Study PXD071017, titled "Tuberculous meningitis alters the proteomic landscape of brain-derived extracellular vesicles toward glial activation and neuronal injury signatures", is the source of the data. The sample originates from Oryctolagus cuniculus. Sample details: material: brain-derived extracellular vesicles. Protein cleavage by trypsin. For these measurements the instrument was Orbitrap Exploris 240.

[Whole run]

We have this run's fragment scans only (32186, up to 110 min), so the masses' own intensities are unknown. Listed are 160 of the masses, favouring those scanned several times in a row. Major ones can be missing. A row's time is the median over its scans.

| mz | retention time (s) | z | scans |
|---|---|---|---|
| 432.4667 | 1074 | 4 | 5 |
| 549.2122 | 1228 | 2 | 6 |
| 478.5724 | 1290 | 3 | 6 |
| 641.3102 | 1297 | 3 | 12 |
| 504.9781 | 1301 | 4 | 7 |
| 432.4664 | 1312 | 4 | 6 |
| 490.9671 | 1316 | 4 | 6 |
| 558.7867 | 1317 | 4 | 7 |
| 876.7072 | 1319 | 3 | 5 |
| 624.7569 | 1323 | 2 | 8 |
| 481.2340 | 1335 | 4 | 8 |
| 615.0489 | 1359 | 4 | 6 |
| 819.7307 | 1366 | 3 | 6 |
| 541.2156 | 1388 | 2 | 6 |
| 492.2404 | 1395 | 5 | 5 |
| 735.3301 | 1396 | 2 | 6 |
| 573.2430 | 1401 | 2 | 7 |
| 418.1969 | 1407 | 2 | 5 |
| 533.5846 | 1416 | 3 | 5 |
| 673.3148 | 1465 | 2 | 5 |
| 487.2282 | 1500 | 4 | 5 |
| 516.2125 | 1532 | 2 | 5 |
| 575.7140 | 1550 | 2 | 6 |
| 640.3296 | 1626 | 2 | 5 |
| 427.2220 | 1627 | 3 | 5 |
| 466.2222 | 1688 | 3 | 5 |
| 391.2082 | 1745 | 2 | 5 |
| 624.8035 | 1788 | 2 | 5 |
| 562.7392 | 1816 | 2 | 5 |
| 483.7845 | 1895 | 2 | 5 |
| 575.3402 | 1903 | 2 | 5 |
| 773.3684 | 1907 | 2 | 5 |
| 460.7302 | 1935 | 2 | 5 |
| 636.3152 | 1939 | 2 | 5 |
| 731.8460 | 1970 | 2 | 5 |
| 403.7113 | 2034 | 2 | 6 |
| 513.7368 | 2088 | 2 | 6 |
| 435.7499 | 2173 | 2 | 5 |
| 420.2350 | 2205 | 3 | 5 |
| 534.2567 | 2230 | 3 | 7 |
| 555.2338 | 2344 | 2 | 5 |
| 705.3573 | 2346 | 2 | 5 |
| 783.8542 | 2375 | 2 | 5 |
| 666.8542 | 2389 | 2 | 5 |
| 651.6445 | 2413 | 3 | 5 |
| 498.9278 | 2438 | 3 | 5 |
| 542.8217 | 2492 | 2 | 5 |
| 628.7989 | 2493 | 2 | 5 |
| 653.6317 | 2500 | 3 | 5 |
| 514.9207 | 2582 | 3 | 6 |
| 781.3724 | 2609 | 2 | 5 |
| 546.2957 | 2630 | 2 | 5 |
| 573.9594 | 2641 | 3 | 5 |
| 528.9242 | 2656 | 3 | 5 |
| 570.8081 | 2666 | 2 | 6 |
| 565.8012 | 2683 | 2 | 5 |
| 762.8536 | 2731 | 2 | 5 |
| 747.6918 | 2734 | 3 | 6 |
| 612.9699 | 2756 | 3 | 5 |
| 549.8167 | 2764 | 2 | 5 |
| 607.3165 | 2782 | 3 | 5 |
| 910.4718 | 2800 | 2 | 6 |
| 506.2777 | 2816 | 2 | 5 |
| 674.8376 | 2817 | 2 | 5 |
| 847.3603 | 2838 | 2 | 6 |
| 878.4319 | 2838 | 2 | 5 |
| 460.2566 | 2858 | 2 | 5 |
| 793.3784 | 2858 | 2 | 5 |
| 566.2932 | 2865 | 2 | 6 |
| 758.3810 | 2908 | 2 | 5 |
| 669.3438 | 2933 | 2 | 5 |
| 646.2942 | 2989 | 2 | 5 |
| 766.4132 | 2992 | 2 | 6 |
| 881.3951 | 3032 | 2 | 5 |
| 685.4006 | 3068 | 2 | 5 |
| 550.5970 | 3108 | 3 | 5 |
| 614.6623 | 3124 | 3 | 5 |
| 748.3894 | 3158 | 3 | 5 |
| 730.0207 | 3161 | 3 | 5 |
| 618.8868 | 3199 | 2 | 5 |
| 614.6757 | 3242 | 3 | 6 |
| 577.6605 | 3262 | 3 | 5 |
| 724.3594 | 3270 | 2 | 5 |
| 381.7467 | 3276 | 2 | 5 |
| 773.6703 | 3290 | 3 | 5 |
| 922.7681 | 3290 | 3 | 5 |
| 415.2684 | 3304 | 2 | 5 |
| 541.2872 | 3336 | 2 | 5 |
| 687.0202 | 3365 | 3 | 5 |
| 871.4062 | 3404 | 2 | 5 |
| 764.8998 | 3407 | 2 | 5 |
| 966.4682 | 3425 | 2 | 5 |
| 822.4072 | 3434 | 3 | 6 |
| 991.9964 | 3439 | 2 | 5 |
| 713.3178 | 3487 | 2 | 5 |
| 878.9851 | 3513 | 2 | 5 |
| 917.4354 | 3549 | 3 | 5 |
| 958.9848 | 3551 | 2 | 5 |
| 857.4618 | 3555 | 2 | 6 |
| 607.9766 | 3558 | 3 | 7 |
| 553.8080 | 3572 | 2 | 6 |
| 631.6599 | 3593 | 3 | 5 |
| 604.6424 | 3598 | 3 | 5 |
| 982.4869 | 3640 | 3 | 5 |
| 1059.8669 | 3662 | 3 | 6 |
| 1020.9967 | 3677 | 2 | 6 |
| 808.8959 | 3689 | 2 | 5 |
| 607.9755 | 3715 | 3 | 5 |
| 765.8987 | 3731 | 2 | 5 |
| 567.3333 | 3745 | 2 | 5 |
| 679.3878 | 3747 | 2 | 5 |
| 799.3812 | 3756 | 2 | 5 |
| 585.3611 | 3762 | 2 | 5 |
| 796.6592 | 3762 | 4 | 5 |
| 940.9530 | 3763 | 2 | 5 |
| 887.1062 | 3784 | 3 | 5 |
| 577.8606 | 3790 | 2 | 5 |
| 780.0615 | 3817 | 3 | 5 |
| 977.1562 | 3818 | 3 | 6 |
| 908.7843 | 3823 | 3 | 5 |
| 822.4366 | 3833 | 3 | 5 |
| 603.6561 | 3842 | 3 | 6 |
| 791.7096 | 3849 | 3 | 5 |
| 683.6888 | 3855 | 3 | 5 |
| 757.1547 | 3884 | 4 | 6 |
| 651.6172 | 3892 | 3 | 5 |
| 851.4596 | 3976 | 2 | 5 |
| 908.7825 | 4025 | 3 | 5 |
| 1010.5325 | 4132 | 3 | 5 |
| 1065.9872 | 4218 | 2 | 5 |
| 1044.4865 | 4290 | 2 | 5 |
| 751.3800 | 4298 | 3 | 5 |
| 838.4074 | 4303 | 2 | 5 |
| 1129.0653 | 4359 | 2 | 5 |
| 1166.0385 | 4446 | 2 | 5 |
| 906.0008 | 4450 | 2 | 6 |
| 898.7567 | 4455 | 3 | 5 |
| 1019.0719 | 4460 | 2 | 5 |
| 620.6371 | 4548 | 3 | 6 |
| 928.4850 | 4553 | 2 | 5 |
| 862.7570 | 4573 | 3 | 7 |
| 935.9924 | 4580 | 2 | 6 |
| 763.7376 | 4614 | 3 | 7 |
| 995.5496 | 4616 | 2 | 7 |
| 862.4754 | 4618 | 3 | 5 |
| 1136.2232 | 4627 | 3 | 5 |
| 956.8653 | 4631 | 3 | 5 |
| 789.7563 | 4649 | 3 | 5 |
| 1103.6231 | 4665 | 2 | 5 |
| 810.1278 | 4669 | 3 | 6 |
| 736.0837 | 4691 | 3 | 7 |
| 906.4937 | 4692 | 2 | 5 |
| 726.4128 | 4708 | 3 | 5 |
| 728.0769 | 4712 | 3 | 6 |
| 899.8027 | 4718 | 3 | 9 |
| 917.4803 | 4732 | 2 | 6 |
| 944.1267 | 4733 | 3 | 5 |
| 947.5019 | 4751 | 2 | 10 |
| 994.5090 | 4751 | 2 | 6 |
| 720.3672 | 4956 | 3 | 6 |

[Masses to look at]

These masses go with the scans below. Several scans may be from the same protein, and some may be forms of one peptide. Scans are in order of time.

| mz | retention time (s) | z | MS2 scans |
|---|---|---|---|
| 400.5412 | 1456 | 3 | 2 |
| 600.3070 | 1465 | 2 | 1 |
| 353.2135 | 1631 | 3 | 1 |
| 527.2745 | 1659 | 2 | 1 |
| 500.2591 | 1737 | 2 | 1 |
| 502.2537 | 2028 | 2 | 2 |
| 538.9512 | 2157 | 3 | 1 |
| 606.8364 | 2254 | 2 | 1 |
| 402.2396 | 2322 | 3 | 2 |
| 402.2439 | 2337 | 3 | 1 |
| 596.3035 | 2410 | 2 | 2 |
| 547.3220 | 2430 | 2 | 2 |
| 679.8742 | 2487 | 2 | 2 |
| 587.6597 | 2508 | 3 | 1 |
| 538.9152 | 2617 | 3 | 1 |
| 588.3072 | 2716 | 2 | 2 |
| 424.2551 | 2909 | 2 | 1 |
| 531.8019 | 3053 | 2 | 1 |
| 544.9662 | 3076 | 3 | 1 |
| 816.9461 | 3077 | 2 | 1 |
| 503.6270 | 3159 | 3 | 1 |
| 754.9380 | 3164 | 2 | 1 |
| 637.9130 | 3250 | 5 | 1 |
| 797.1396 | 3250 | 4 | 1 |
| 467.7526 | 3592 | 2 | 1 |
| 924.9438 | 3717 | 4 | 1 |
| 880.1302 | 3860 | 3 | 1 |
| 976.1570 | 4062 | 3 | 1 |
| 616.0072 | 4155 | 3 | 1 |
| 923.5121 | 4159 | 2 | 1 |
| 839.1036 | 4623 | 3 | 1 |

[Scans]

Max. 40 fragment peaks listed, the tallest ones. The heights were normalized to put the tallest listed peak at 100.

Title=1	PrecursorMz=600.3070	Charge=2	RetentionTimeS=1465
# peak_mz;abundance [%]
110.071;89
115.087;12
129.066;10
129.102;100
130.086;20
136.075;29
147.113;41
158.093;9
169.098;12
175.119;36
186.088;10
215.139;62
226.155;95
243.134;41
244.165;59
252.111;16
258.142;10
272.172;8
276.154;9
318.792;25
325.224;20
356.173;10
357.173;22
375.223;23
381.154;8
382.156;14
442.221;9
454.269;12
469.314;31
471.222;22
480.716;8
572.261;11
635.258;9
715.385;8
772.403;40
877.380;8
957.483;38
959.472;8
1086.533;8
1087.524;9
Match: LEGQGDMPKPK [99%]
Source protein: Protein SGT1 homolog (ELF1, A0A5F9CKU2)
Annotation:
y1-H2O	129.10
y1-NH3	130.09
y1	147.11
a2	215.14
y2-H2O	226.16
b2	243.13
y2	244.17
y8-NH3(2+)	442.22
y4	469.31
y6	715.39
y7	772.40
y9	957.48
y10	1086.53

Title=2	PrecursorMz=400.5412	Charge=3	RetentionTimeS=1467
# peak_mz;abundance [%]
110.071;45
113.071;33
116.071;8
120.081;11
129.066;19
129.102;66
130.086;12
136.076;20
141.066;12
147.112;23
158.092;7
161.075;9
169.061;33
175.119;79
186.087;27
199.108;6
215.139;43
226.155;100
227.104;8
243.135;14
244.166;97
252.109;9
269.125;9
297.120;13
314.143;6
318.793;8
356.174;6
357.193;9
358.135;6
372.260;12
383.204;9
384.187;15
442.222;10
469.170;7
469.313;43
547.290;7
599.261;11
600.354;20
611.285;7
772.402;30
Same neutral mass as scan 1, at another charge and at about the same time. Shared peaks include that scan's b2, y1, y2, y4 and y7.
Match: LEGQGDMPKPK [99%]
Source protein: Protein SGT1 homolog (ELF1, A0A5F9CKU2)
Annotation:
y1-H2O	129.10
y1-NH3	130.09
y1	147.11
a2	215.14
y2-H2O	226.16
b2	243.14
y2	244.17
internal MPK	357.19
internal GQGD	358.14
y3	372.26
y8-NH3(2+)	442.22
y4	469.31
y5	600.35
y7	772.40

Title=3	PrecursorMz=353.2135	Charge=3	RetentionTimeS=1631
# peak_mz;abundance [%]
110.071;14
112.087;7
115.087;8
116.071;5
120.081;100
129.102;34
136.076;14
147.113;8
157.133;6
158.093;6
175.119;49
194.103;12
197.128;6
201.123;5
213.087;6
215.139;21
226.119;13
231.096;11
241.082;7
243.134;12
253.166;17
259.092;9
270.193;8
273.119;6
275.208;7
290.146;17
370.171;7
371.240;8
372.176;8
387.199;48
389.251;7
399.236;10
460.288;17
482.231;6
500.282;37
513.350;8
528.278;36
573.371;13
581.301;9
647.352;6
Match: LEEILANKK [90%]
Source protein: Glutathione S-transferase omega (GSTO1, A0A5F9DQL3)
Annotation:
y1-H2O	129.10
y1	147.11
a2	215.14
b2	243.13
y2	275.21
y3-H2O	371.24
b3	372.18
y3	389.25
y4	460.29
y5	573.37

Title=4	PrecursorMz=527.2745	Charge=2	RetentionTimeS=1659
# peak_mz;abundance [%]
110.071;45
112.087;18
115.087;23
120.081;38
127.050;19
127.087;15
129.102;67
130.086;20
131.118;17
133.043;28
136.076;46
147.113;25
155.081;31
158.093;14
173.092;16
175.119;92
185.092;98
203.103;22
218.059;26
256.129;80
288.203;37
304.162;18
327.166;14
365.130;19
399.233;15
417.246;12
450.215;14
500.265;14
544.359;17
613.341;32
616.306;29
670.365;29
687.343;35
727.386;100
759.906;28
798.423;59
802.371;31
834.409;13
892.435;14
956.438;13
Match: [+42.0106]-AAAAGGPAAAQR [99%]
Source protein: Protein SGT1 homolog (ELF1, A0A5F9CKU2)
Annotation:
Imm-R-NH3	112.09
internal GP-CO	127.09
internal GP	155.08
y1-NH3	158.09
y1	175.12
b2	185.09
b3	256.13
b4	327.17
y6	613.34
y7	670.37
y8	727.39
y9	798.42
Likely co-fragmented peptide: C[+57.0215]GFAGETGPR (2+, m/z 526.23): b2 218.06, b3 365.13, y6 616.31, y7 687.34, y8 834.41

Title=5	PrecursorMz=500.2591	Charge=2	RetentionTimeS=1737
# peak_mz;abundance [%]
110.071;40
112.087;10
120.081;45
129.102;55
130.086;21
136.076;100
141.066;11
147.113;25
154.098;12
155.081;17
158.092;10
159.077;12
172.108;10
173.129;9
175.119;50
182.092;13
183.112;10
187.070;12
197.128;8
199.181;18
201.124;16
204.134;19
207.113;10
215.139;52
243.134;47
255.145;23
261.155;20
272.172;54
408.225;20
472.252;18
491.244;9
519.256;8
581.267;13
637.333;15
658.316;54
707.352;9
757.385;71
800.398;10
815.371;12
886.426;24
Match: IEVGEAEPR [99%]
Source protein: Tyrosine--tRNA ligase (YARS1, G1SYD3)
Annotation:
Imm-R-NH3	112.09
y1-NH3	158.09
internal GE-CO	159.08
y1	175.12
internal GE	187.07
a2	215.14
b2	243.13
y2-NH3	255.15
y2	272.17
y4	472.25
y6	658.32
y7	757.39
y8	886.43
Likely co-fragmented peptide: QAYTQFGGK (2+, m/z 500.25): y1 147.11, y2 204.13, y3 261.16, y4 408.23, y6 637.33, y7 800.40

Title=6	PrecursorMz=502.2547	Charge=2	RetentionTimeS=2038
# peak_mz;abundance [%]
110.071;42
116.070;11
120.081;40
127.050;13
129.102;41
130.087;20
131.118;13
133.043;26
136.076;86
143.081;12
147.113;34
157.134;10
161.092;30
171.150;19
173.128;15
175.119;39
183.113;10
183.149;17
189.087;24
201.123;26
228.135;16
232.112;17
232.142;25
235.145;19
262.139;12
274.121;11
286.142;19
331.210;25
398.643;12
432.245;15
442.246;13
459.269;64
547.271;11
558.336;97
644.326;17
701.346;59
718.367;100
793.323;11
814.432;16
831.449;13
Match: GDLC[+57.0215]VQVGR [99%]
Source protein: Nucleoside diphosphate kinase (NME1, G1U7U3)
Annotation:
Imm-C(cam)	133.04
y1	175.12
internal VQ	228.14
y2	232.14
internal LC[+57.0215]	274.12
b3	286.14
y3	331.21
y4-NH3	442.25
y4	459.27
y5	558.34
y6-NH3	701.35
y6	718.37
y7-NH3	814.43
y7	831.45

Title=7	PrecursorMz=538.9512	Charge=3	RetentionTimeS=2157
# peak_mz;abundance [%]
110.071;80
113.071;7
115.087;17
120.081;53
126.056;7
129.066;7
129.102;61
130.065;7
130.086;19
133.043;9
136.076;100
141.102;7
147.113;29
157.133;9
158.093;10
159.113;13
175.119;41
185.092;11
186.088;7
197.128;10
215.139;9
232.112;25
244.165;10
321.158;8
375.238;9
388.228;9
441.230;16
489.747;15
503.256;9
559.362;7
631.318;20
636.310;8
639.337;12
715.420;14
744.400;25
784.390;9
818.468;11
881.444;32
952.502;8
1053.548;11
Match: YRQLTAHLQDVNR selected as M+1 [45%]; YRQ[+0.9840]LTAHLQDVNR [45%]
Either deamidation, or the instrument picked a heavier isotope.
Source protein: Dynactin subunit 1 (DCTN1, G1T926)
Annotation, taking the likeliest candidate:
Imm-H	110.07
Imm-Y	136.08
y1-NH3	158.09
y1	175.12
internal LT-H2O	197.13
internal LT	215.14
y3	388.23
y7(2+)	441.23
y4	503.26
y5	631.32
y11-NH3(2+)	639.34
y6	744.40
y7	881.44
y8	952.50
y9	1053.55

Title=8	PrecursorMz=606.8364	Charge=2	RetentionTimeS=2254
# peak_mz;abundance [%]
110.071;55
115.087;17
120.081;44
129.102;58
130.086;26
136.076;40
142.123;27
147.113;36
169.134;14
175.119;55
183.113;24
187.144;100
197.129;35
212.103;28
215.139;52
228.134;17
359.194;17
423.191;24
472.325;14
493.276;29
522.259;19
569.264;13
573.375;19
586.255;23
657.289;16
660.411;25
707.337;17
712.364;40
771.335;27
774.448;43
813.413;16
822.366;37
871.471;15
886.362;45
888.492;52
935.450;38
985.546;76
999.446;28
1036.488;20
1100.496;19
Match: LNPNNSTALLR [99%]
Source protein: Protein SGT1 homolog (ELF1, A0A5F9CKU2)
Annotation:
y1	175.12
b2	228.13
y4	472.33
y9(2+)	493.28
y5	573.38
y6	660.41
y7	774.45
y8-NH3	871.47
y8	888.49
y9	985.55

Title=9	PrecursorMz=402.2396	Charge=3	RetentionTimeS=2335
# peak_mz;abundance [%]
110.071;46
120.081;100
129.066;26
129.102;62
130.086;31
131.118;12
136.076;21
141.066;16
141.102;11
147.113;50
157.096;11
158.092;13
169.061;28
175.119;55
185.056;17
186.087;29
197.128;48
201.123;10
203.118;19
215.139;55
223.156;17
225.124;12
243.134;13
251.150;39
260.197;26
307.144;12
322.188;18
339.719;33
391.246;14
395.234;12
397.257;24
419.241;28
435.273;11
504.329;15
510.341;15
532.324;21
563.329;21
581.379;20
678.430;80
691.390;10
Match: ELVGQPALHLK [99%]
Source protein: Calpain-1 catalytic subunit (CAPN1, P06815)
Annotation:
Imm-H	110.07
y1-H2O	129.10
y1-NH3	130.09
y1	147.11
a2	215.14
b2-H2O	225.12
b2	243.13
y2	260.20
internal ALH	322.19
y6(2+)	339.72
y7-NH3(2+)	395.23
y3	397.26
internal PALH	419.24
internal ALHL	435.27
y4	510.34
internal PALHL	532.32
y5	581.38
y6	678.43

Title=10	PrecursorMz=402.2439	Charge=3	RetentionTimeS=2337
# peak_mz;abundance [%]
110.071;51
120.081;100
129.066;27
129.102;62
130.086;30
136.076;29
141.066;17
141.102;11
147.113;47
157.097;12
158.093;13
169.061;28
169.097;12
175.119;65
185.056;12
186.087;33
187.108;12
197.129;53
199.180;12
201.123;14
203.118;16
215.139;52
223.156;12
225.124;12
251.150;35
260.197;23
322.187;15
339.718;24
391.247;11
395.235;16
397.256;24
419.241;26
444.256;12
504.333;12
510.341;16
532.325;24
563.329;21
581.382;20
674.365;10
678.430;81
The same precursor as scan 9 and at about the same time. Shared peaks include that scan's y1, y2, y3, y4, y5, y6 and y6(2+).
Match: ELVGQPALHLK [90%]
Source protein: Calpain-1 catalytic subunit (CAPN1, P06815)
Annotation:
Imm-H	110.07
y1-H2O	129.10
y1-NH3	130.09
y1	147.11
a2	215.14
b2-H2O	225.12
y2	260.20
internal ALH	322.19
y6(2+)	339.72
y7-NH3(2+)	395.24
y3	397.26
internal PALH	419.24
y4	510.34
internal PALHL	532.33
y5	581.38
y6	678.43

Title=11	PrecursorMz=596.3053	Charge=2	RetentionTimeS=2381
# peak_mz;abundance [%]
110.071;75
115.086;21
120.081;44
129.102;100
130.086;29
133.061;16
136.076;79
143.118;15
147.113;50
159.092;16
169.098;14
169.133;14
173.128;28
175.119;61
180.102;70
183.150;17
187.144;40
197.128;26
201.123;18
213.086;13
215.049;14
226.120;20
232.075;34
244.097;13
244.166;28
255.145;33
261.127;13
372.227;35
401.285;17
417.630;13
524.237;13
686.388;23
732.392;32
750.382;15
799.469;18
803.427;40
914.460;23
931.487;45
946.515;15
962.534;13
Match: LM[+15.9949]QASEDLLR [99%]
Source protein: Nucleoside diphosphate kinase (NME1, G1U7U3)
Annotation:
y1	175.12
b2-CH4SO	197.13
b2	261.13
y3	401.29
y6	732.39
y7	803.43
y8-NH3	914.46
y8	931.49
Likely co-fragmented peptide: AC[+57.0215]YLSINPQK (2+, m/z 597.30): y1 147.11, b2 232.08, y3 372.23, y6 686.39, y7 799.47, y8 962.53

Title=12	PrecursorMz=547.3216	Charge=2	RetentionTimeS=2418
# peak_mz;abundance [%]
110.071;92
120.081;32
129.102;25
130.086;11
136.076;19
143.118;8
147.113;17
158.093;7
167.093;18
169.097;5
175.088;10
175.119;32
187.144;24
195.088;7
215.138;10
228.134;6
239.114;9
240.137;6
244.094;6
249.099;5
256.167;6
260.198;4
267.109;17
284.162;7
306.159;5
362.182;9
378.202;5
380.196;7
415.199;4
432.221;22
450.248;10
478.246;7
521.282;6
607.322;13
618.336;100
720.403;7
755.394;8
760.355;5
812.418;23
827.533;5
Match: HEIININLK [99%]
Source protein: Glutathione S-transferase omega (GSTO1, A0A5F9DQL3)
Annotation:
Imm-H	110.07
y1-H2O	129.10
y1-NH3	130.09
y1	147.11
a2	239.11
b2-H2O	249.10
y2	260.20
b2	267.11
b3-H2O	362.18
b3	380.20
b5	607.32
b6	720.40
y7	827.53

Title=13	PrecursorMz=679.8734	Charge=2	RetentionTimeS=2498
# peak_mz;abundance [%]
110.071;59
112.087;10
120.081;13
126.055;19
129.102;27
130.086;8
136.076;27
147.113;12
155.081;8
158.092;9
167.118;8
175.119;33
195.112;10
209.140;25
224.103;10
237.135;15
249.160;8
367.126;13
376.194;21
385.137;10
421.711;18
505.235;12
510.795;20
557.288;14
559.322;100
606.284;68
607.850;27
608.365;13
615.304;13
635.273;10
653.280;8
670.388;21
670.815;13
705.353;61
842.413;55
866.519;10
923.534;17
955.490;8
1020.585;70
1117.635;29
Match: GSPPPGPVPEGVIR [99%]
Source protein: Glutathione S-transferase omega (GSTO1, A0A5F9DQL3)
Annotation:
Imm-R-NH3	112.09
y1-NH3	158.09
y1	175.12
b3-H2O	224.10
y10(2+)	510.80
y11(2+)	559.32
y12(2+)	607.85
y6	670.39
y8	866.52
y9	923.53
y10	1020.59
y11	1117.64

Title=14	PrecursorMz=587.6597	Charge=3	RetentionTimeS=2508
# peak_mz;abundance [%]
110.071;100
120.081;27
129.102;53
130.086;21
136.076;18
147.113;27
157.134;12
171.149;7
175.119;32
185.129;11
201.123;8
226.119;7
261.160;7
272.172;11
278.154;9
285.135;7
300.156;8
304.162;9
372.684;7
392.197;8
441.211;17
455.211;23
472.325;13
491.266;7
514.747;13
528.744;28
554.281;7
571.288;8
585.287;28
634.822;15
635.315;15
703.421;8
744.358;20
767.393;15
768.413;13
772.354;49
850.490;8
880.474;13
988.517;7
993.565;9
Match: KDPTAAALLLNVNHQR [90%]
Source protein: Glutathione S-transferase omega (GSTO1, A0A5F9DQL3)
Annotation:
Imm-H	110.07
y1	175.12
b2-H2O	226.12
y4	554.28
y6	767.39
y7	880.47
y8	993.57
Likely co-fragmented peptide: YREWHHFLVVNMK (3+, m/z 586.97): y1 147.11, y2 278.15, y3 392.20, y4 491.27, y6 703.42, b5 772.35, y7 850.49

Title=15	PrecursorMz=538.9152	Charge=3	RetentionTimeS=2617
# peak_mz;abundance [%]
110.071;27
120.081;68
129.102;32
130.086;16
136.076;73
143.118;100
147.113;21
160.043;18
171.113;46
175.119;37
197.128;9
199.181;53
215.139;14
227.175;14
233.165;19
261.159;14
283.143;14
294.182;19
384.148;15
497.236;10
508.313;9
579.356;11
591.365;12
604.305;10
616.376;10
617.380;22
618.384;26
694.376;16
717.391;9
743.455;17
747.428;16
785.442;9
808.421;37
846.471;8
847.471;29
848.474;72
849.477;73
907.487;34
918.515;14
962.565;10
Match: YFTC[+57.0215]EEGHGIFVR [75%]; FISQLM[+15.9949]C[+57.0215]DYFFK [10%]
More than one sequence is compatible with the scan.
Source protein: Dynactin subunit 1 (DCTN1, G1T926), if the peptide is right
Annotation, taking the likeliest candidate:
Imm-H	110.07
Imm-F	120.08
Imm-Y	136.08
y1	175.12
a2	283.14
y5	591.37
y7	785.44

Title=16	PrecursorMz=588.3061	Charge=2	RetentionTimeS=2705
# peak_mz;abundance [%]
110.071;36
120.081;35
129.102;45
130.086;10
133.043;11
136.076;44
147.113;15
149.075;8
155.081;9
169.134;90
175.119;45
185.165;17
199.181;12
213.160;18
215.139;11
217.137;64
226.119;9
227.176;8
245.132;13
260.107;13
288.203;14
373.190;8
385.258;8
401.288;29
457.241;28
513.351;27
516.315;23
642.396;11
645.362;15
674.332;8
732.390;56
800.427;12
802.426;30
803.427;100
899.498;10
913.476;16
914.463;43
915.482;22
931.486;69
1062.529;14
Against scan 11, the neutral mass is about 16.00 Da lighter. Shared peaks include that scan's y1, y3, y6, y7 and y8. Shifted by that mass: that scan's b2 to 245.13.
Match: LMQASEDLLR [99%]
Source protein: Nucleoside diphosphate kinase (NME1, G1U7U3)
Annotation:
y1	175.12
internal LL-CO	199.18
a2	217.14
internal LL	227.18
b2	245.13
internal MQ	260.11
y2	288.20
b3	373.19
y3	401.29
y8-H2O(2+)	457.24
y4	516.32
y5	645.36
y6	732.39
y7	803.43
y8-H2O	913.48
y8-NH3	914.46
y8	931.49
y9	1062.53

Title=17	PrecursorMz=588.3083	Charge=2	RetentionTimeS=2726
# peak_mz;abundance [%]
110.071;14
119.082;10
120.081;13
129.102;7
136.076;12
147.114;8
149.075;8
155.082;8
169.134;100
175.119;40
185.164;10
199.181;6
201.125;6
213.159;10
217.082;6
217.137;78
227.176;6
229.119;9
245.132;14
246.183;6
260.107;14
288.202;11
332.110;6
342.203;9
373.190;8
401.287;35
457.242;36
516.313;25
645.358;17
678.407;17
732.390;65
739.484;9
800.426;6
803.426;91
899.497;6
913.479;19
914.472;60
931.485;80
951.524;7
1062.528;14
Same precursor as scan 16 and at about the same time. The peaks in common include scan 16's y2, y3, y4, y5, y6, y7, y8 and y9.
Match: LMQASEDLLR [99%]
Source protein: Nucleoside diphosphate kinase (NME1, G1U7U3)
Annotation:
y1	175.12
internal LL-CO	199.18
internal DL-CO	201.13
internal SE	217.08
a2	217.14
internal LL	227.18
internal DL	229.12
b2	245.13
internal MQ	260.11
y2	288.20
internal SED	332.11
internal DLL	342.20
b3	373.19
y3	401.29
y8-H2O(2+)	457.24
y4	516.31
y5	645.36
y6	732.39
y7	803.43
y8-H2O	913.48
y8	931.49
y9	1062.53

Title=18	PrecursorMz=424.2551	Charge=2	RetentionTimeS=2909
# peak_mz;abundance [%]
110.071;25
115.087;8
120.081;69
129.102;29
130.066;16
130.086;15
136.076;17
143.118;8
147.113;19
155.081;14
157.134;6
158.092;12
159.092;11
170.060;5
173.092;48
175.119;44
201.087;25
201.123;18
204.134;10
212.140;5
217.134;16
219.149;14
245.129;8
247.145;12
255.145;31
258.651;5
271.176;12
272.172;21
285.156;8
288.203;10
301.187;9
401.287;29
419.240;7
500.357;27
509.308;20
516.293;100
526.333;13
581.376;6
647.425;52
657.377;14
Match: AEFVILR [99%]
Source protein: Tyrosine--tRNA ligase (YARS1, G1SYD3)
Annotation:
Imm-F	120.08
y1-NH3	158.09
a2	173.09
y1	175.12
b2	201.09
internal FV-CO	219.15
internal FV	247.15
y2-NH3	271.18
y2	288.20
y3	401.29
y4	500.36
y5	647.43
Likely co-fragmented peptide: KLAVNMVPFPR (3+, m/z 424.58): y2 272.17, y3 419.24, y4 516.29, b5 526.33, b6 657.38

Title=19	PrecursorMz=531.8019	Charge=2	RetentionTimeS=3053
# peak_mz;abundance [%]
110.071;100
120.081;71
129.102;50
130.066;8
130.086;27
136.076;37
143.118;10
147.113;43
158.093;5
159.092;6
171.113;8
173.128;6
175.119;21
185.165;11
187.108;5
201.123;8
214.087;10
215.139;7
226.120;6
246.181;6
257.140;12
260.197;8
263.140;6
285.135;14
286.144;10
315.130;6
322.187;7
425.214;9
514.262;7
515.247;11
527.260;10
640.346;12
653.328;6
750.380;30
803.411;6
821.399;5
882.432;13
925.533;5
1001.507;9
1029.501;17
Match: HFLELYLK [99%]
Source protein: Glutathione S-transferase omega (GSTO1, A0A5F9DQL3)
Annotation:
Imm-H	110.07
Imm-F	120.08
y1-H2O	129.10
y1-NH3	130.09
Imm-Y	136.08
y1	147.11
a2	257.14
y2	260.20
b2	285.14
b4	527.26
b5	640.35
b6	803.41
y7	925.53

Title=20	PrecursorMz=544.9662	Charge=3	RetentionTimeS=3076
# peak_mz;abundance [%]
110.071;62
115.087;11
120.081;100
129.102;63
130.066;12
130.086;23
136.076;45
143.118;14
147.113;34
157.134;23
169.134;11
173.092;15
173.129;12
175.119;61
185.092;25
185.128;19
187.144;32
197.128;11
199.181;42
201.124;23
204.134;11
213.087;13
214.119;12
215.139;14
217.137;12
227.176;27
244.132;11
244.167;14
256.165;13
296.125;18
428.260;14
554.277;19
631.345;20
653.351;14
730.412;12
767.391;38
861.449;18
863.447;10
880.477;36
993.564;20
Against scan 14, the neutral mass is about 128.08 Da lighter. The peaks in common include scan 14's y1, y4, y6, y7 and y8.
Match: DPTAAALLLNVNHQR [99%]
Source protein: Glutathione S-transferase omega (GSTO1, A0A5F9DQL3)
Annotation:
Imm-H	110.07
y1	175.12
a2	185.09
b2	213.09
internal AAA	214.12
internal AAL	256.17
b3-H2O	296.13
y4	554.28
y5	653.35
y6	767.39
y7-NH3	863.45
y7	880.48
y8	993.56

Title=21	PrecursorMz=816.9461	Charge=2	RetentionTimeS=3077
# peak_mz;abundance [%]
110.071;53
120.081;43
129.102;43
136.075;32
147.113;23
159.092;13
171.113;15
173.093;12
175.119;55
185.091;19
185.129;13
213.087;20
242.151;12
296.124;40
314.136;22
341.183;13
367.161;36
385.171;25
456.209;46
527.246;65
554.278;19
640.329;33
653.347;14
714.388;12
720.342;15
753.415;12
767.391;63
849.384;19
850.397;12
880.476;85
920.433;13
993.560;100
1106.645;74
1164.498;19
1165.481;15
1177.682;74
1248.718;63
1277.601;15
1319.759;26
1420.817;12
The same neutral mass as scan 20, at another charge and at about the same time. The peaks in common include that scan's b2, y1, y4, y5, y6, y7 and y8.
Match: DPTAAALLLNVNHQR [99%]
Source protein: Glutathione S-transferase omega (GSTO1, A0A5F9DQL3)
Annotation:
Imm-H	110.07
internal TA	173.09
y1	175.12
a2	185.09
internal AL	185.13
b2	213.09
b3-H2O	296.12
b3	314.14
internal PTAA	341.18
b4-H2O	367.16
b4	385.17
b5	456.21
b6	527.25
y4	554.28
b7	640.33
y5	653.35
b8	753.42
y6	767.39
y7	880.48
y8	993.56
y9	1106.65
y10	1177.68
y11	1248.72
y12	1319.76

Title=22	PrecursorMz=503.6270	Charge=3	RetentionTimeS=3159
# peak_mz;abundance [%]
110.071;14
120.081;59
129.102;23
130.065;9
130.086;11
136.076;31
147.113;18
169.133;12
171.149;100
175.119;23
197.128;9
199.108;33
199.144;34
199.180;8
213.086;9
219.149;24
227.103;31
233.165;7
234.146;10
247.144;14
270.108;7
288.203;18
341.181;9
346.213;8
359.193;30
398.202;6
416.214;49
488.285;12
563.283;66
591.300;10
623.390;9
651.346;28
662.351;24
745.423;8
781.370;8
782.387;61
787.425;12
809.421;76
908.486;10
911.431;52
Match: KNPLGLVPVLEDSK [90%]
Source protein: Glutathione S-transferase omega (GSTO1, A0A5F9DQL3)
Annotation:
y1-H2O	129.10
y1-NH3	130.09
y1	147.11
y2	234.15
b5-NH3(2+)	247.14
y5	591.30
b6	623.39
y7	787.43
Likely co-fragmented peptide: VVFVFGPDK (2+, m/z 504.28): b2 199.14, b3 346.21, y3 359.19, y4 416.21, y5 563.28, y6 662.35, y7 809.42, y8 908.49

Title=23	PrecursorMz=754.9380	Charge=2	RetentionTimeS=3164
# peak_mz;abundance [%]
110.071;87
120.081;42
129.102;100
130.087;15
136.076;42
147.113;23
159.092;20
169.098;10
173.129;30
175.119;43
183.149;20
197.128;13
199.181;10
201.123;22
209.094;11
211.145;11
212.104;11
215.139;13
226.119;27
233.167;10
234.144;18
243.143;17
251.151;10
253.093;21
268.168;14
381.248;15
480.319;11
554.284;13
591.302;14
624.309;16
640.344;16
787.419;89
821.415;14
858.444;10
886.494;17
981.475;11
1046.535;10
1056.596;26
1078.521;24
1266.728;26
The same neutral mass as scan 22, at another charge and at about the same time. The peaks in common include scan 22's y1, y2, y5 and y7.
Match: KNPLGLVPVLEDSK [99%]
Source protein: Glutathione S-transferase omega (GSTO1, A0A5F9DQL3)
Annotation:
y1-H2O	129.10
y1-NH3	130.09
y1	147.11
b2-NH3	226.12
y2	234.14
b2	243.14
internal PLG	268.17
internal PLGL	381.25
internal PLGLV	480.32
internal PVLED	554.28
y5	591.30
y7	787.42
y8	886.49
y10	1056.60
y12	1266.73

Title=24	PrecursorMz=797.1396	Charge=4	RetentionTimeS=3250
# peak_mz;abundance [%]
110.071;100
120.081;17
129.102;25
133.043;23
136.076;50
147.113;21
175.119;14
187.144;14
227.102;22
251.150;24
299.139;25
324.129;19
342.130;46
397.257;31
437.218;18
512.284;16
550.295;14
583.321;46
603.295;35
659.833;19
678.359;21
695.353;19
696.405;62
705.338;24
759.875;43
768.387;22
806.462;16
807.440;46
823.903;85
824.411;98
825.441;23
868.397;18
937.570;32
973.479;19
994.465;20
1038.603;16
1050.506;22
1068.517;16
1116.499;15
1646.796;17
Match: YYQHLYSIHLAEQPEDC[+57.0215]TLQLADHIK [99%]
Source protein: Dynactin subunit 1 (DCTN1, G1T926)
Annotation:
Imm-H	110.07
y1-H2O	129.10
Imm-C(cam)	133.04
Imm-Y	136.08
y1	147.11
internal PE	227.10
internal HL	251.15
a2	299.14
internal ADH	324.13
internal PED	342.13
y3	397.26
internal LADH	437.22
y4	512.28
y5	583.32
b9(2+)	603.30
b10(2+)	659.83
b11(2+)	695.35
y6	696.41
b5	705.34
b12(2+)	759.88
y7-NH3	807.44
b13(2+)	823.90
b13(2+) isotope	824.41
b6	868.40
b16(2+)	994.47
y9	1038.60
b8-H2O	1050.51
b8	1068.52
b18-NH3(2+)	1116.50
b13	1646.80

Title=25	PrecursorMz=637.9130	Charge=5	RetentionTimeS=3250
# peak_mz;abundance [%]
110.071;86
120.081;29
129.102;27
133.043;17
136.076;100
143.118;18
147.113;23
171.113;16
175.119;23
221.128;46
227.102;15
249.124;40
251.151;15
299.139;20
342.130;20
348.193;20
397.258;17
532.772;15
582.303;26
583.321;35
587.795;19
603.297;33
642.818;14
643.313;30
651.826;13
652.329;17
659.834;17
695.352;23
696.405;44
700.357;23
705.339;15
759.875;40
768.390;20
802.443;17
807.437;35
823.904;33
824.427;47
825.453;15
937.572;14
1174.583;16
The same neutral mass as scan 24, in a different charge state and at about the same time. Shared peaks include that scan's b10(2+), b11(2+), b12(2+), b13(2+), y1, y3, y5 and y6.
Match: YYQHLYSIHLAEQPEDC[+57.0215]TLQLADHIK [90%]
Source protein: Dynactin subunit 1 (DCTN1, G1T926)
Annotation:
Imm-H	110.07
y1-H2O	129.10
Imm-C(cam)	133.04
Imm-Y	136.08
y1	147.11
internal PE	227.10
internal HL	251.15
a2	299.14
internal PED	342.13
y3	397.26
y5	583.32
b9(2+)	603.30
b10(2+)	659.83
b11(2+)	695.35
y6	696.41
b5	705.34
b12(2+)	759.88
y7-NH3	807.44
b13(2+)	823.90

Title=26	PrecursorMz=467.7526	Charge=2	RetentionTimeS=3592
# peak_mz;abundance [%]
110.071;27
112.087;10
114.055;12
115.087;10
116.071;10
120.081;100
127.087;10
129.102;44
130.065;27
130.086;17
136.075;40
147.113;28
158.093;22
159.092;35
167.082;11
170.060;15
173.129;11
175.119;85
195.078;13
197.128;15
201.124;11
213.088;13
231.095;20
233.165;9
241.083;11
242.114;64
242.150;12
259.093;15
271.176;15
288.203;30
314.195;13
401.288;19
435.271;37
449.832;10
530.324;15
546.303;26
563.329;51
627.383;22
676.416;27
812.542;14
Match: EELQIFR [75%]
Source protein: Dynein axonemal heavy chain 6 (DNAH6, G1SYH9), if the peptide is right
Annotation:
Imm-R-NH3	112.09
Imm-F	120.08
y1-NH3	158.09
y1	175.12
a2	231.10
b2-H2O	241.08
internal LQ	242.15
b2	259.09
y3	435.27
y4-NH3	546.30
y4	563.33
y5	676.42

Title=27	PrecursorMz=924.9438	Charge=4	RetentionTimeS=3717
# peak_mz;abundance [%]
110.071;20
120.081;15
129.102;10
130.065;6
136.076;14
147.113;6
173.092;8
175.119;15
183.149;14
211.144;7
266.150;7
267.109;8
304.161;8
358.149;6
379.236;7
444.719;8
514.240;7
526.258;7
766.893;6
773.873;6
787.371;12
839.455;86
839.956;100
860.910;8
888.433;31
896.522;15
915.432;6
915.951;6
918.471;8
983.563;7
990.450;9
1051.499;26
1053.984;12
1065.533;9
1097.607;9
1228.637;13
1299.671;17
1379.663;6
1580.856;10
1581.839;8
Match: no confident match
Some peaks fit a peptide that may have been co-isolated: YGHGVSEEDKGFGPIFEEQPINTIYPEESLEGK (4+, m/z 924.69): y1 147.11, b3 358.15, b5 514.24, y8 888.43, y9 1051.50, y12 1379.66

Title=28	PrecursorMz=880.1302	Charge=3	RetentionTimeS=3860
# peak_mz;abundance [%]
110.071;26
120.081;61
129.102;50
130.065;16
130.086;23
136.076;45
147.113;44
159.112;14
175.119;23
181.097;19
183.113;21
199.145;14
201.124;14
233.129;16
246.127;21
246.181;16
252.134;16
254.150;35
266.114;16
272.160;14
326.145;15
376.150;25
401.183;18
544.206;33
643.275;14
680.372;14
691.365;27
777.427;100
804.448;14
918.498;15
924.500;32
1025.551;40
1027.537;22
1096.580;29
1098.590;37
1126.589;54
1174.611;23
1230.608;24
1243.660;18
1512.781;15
Match: ETVSQRPGATVPTAFATFPSSAFLR [90%]
Source protein: Dynactin subunit 1 (DCTN1, G1T926)
Annotation:
Imm-F	120.08
y1	175.12
internal ATV-H2O	254.15
internal ATV	272.16
y6	680.37
y7	777.43
y8	924.50
y9	1025.55
b10	1027.54
y10	1096.58
a11	1098.59
b11	1126.59
y11	1243.66
y14	1512.78

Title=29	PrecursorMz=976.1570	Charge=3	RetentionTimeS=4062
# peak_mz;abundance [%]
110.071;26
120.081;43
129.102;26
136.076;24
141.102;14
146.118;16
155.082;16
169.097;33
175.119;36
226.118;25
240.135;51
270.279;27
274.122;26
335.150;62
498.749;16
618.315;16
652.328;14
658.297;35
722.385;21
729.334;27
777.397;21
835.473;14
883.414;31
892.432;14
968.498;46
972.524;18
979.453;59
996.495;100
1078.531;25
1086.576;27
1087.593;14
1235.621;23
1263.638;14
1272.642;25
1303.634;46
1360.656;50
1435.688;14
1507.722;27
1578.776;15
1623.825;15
Match: RMPGTDAPGIPAALAFGPQVSDTLLDC[+57.0215]R [99%]
Source protein: Dynactin subunit 1 (DCTN1, G1T926)
Annotation:
Imm-F	120.08
internal AP-CO	141.10
internal PG	155.08
internal AP	169.10
y1	175.12
internal PQ	226.12
internal PAA	240.14
y2	335.15
b10(2+)	498.75
b13(2+)	618.32
y11(2+)	652.33
b6	658.30
b7	729.33
y6	777.40
b9	883.41
y7	892.43
a10	968.50
y8	979.45
b10	996.50
y9	1078.53
b13	1235.62
y11	1303.63
y12	1360.66
y13	1507.72
y14	1578.78
b17	1623.83

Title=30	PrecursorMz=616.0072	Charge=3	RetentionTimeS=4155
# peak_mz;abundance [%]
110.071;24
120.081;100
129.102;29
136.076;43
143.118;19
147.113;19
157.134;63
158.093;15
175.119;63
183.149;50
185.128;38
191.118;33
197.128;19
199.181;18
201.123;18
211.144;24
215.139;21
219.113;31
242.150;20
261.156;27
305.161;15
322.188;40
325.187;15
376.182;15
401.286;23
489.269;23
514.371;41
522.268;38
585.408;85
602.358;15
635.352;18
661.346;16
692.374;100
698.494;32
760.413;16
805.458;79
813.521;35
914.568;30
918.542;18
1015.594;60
Match: AFLQSGQEATDIALLLR [99%]
Source protein: Dynactin subunit 1 (DCTN1, G1T926)
Annotation:
Imm-F	120.08
internal IA-CO	157.13
y1-NH3	158.09
y1	175.12
internal IA	185.13
a2	191.12
b2	219.11
internal LQ	242.15
y3	401.29
y4	514.37
y5	585.41
y6	698.49
y7	813.52
y8	914.57

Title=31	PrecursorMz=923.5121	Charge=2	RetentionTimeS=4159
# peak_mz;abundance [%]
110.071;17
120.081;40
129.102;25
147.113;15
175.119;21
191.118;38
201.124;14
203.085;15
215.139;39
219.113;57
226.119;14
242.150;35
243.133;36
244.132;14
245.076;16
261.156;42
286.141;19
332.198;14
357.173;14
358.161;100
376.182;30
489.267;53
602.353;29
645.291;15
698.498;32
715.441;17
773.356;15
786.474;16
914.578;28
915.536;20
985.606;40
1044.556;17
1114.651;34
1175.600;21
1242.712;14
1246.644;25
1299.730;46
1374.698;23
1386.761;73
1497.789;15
Same neutral mass as scan 30, at another charge and at about the same time. Recurring here: scan 30's b2, y1, y6 and y8.
Match: AFLQSGQEATDIALLLR [99%]
Source protein: Dynactin subunit 1 (DCTN1, G1T926)
Annotation:
Imm-F	120.08
y1	175.12
a2	191.12
b2	219.11
b3	332.20
y6	698.50
y8	914.58
y9	985.61
y10	1114.65
y11	1242.71
y12	1299.73
y13	1386.76
y14-NH3	1497.79

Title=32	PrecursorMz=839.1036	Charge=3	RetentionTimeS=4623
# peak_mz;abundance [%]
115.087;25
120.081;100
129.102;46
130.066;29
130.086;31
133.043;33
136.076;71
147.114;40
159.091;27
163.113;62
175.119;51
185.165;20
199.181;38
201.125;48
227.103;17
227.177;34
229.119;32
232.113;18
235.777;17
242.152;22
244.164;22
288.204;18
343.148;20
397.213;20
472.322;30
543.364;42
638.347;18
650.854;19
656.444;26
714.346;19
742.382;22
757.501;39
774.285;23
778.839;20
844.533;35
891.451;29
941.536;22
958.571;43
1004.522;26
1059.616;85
Match: GALPEGITSELEC[+57.0215]VTNSTLAAIIR [90%]
Source protein: Wiskott-Aldrich syndrome protein family member (WASF3, A0A5F9DAR0)
Annotation:
Imm-C(cam)	133.04
y1	175.12
b3	242.15
y2	288.20
internal LPEG	397.21
y4	472.32
y5	543.36
b7	638.35
y12-H2O(2+)	650.85
y6	656.44
y7	757.50
y8	844.53
y9-NH3	941.54
y9	958.57
y10	1059.62

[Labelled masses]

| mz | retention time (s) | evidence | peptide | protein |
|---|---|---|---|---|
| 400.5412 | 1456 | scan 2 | LEGQGDMPKPK | ELF1 |
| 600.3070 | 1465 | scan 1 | LEGQGDMPKPK | ELF1 |
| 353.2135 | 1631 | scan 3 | LEEILANKK | GSTO1 |
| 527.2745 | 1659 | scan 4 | [+42.0106]-AAAAGGPAAAQR | ELF1 |
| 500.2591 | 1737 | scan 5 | IEVGEAEPR | YARS1 |
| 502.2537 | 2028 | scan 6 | GDLC[+57.0215]VQVGR | NME1 |
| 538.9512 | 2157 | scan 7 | YRQLTAHLQDVNR selected as M+1 (uncertain) | DCTN1 |
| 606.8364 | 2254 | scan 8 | LNPNNSTALLR | ELF1 |
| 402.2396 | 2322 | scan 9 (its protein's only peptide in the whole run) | ELVGQPALHLK | CAPN1 (rests on one peptide) |
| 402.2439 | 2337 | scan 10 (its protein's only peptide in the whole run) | ELVGQPALHLK | CAPN1 (rests on one peptide) |
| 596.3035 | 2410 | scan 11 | LM[+15.9949]QASEDLLR | NME1 |
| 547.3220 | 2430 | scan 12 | HEIININLK | GSTO1 |
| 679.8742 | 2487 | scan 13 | GSPPPGPVPEGVIR | GSTO1 |
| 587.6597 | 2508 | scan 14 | KDPTAAALLLNVNHQR | GSTO1 |
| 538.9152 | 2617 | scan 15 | YFTC[+57.0215]EEGHGIFVR (uncertain) | DCTN1, if the peptide is right |
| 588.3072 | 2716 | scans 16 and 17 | LMQASEDLLR | NME1 |
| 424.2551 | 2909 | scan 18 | AEFVILR | YARS1 |
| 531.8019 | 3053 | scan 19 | HFLELYLK | GSTO1 |
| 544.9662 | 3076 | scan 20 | DPTAAALLLNVNHQR | GSTO1 |
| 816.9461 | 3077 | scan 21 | DPTAAALLLNVNHQR | GSTO1 |
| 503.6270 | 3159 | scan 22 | KNPLGLVPVLEDSK | GSTO1 |
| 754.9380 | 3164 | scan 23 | KNPLGLVPVLEDSK | GSTO1 |
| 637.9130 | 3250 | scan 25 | YYQHLYSIHLAEQPEDC[+57.0215]TLQLADHIK | DCTN1 |
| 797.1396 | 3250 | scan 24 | YYQHLYSIHLAEQPEDC[+57.0215]TLQLADHIK | DCTN1 |
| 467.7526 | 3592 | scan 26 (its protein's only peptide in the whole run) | EELQIFR (uncertain) | DNAH6, if the peptide is right (rests on one peptide) |
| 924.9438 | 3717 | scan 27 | unknown | - |
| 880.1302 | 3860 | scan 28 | ETVSQRPGATVPTAFATFPSSAFLR | DCTN1 |
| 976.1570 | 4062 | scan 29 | RMPGTDAPGIPAALAFGPQVSDTLLDC[+57.0215]R | DCTN1 |
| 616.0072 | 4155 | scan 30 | AFLQSGQEATDIALLLR | DCTN1 |
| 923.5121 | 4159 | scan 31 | AFLQSGQEATDIALLLR | DCTN1 |
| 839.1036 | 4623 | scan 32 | GALPEGITSELEC[+57.0215]VTNSTLAAIIR | WASF3 |

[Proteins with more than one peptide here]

- Scans 1, 2, 4 and 8: 3 peptides of Protein SGT1 homolog (ELF1, A0A5F9CKU2). These scans cover residues 2-13, 74-84 and 228-238 of its 324 residues.
- Scans 3, 12, 13, 14, 19, 20, 21, 22 and 23: 7 peptides of Glutathione S-transferase omega (GSTO1, A0A5F9DQL3). These scans cover residues 54-67, 91-99, 108-121, 195-203 and 250-273 of its 283 residues.
- Scans 5 and 18: 2 peptides of Tyrosine--tRNA ligase (YARS1, G1SYD3). These scans cover residues 273-279 and 392-400 of its 528 residues.
- Scans 6, 11, 16 and 17: 2 peptides of Nucleoside diphosphate kinase (NME1, G1U7U3). These scans cover residues 40-49 and 106-114 of its 152 residues.
- Scans 7, 24, 25, 28, 29, 30 and 31: 5 peptides of Dynactin subunit 1 (DCTN1, G1T926). These scans cover residues 520-532, 726-751, 769-785, 804-831 and 1196-1220 of its 1265 residues. Scan 15 may belong here too.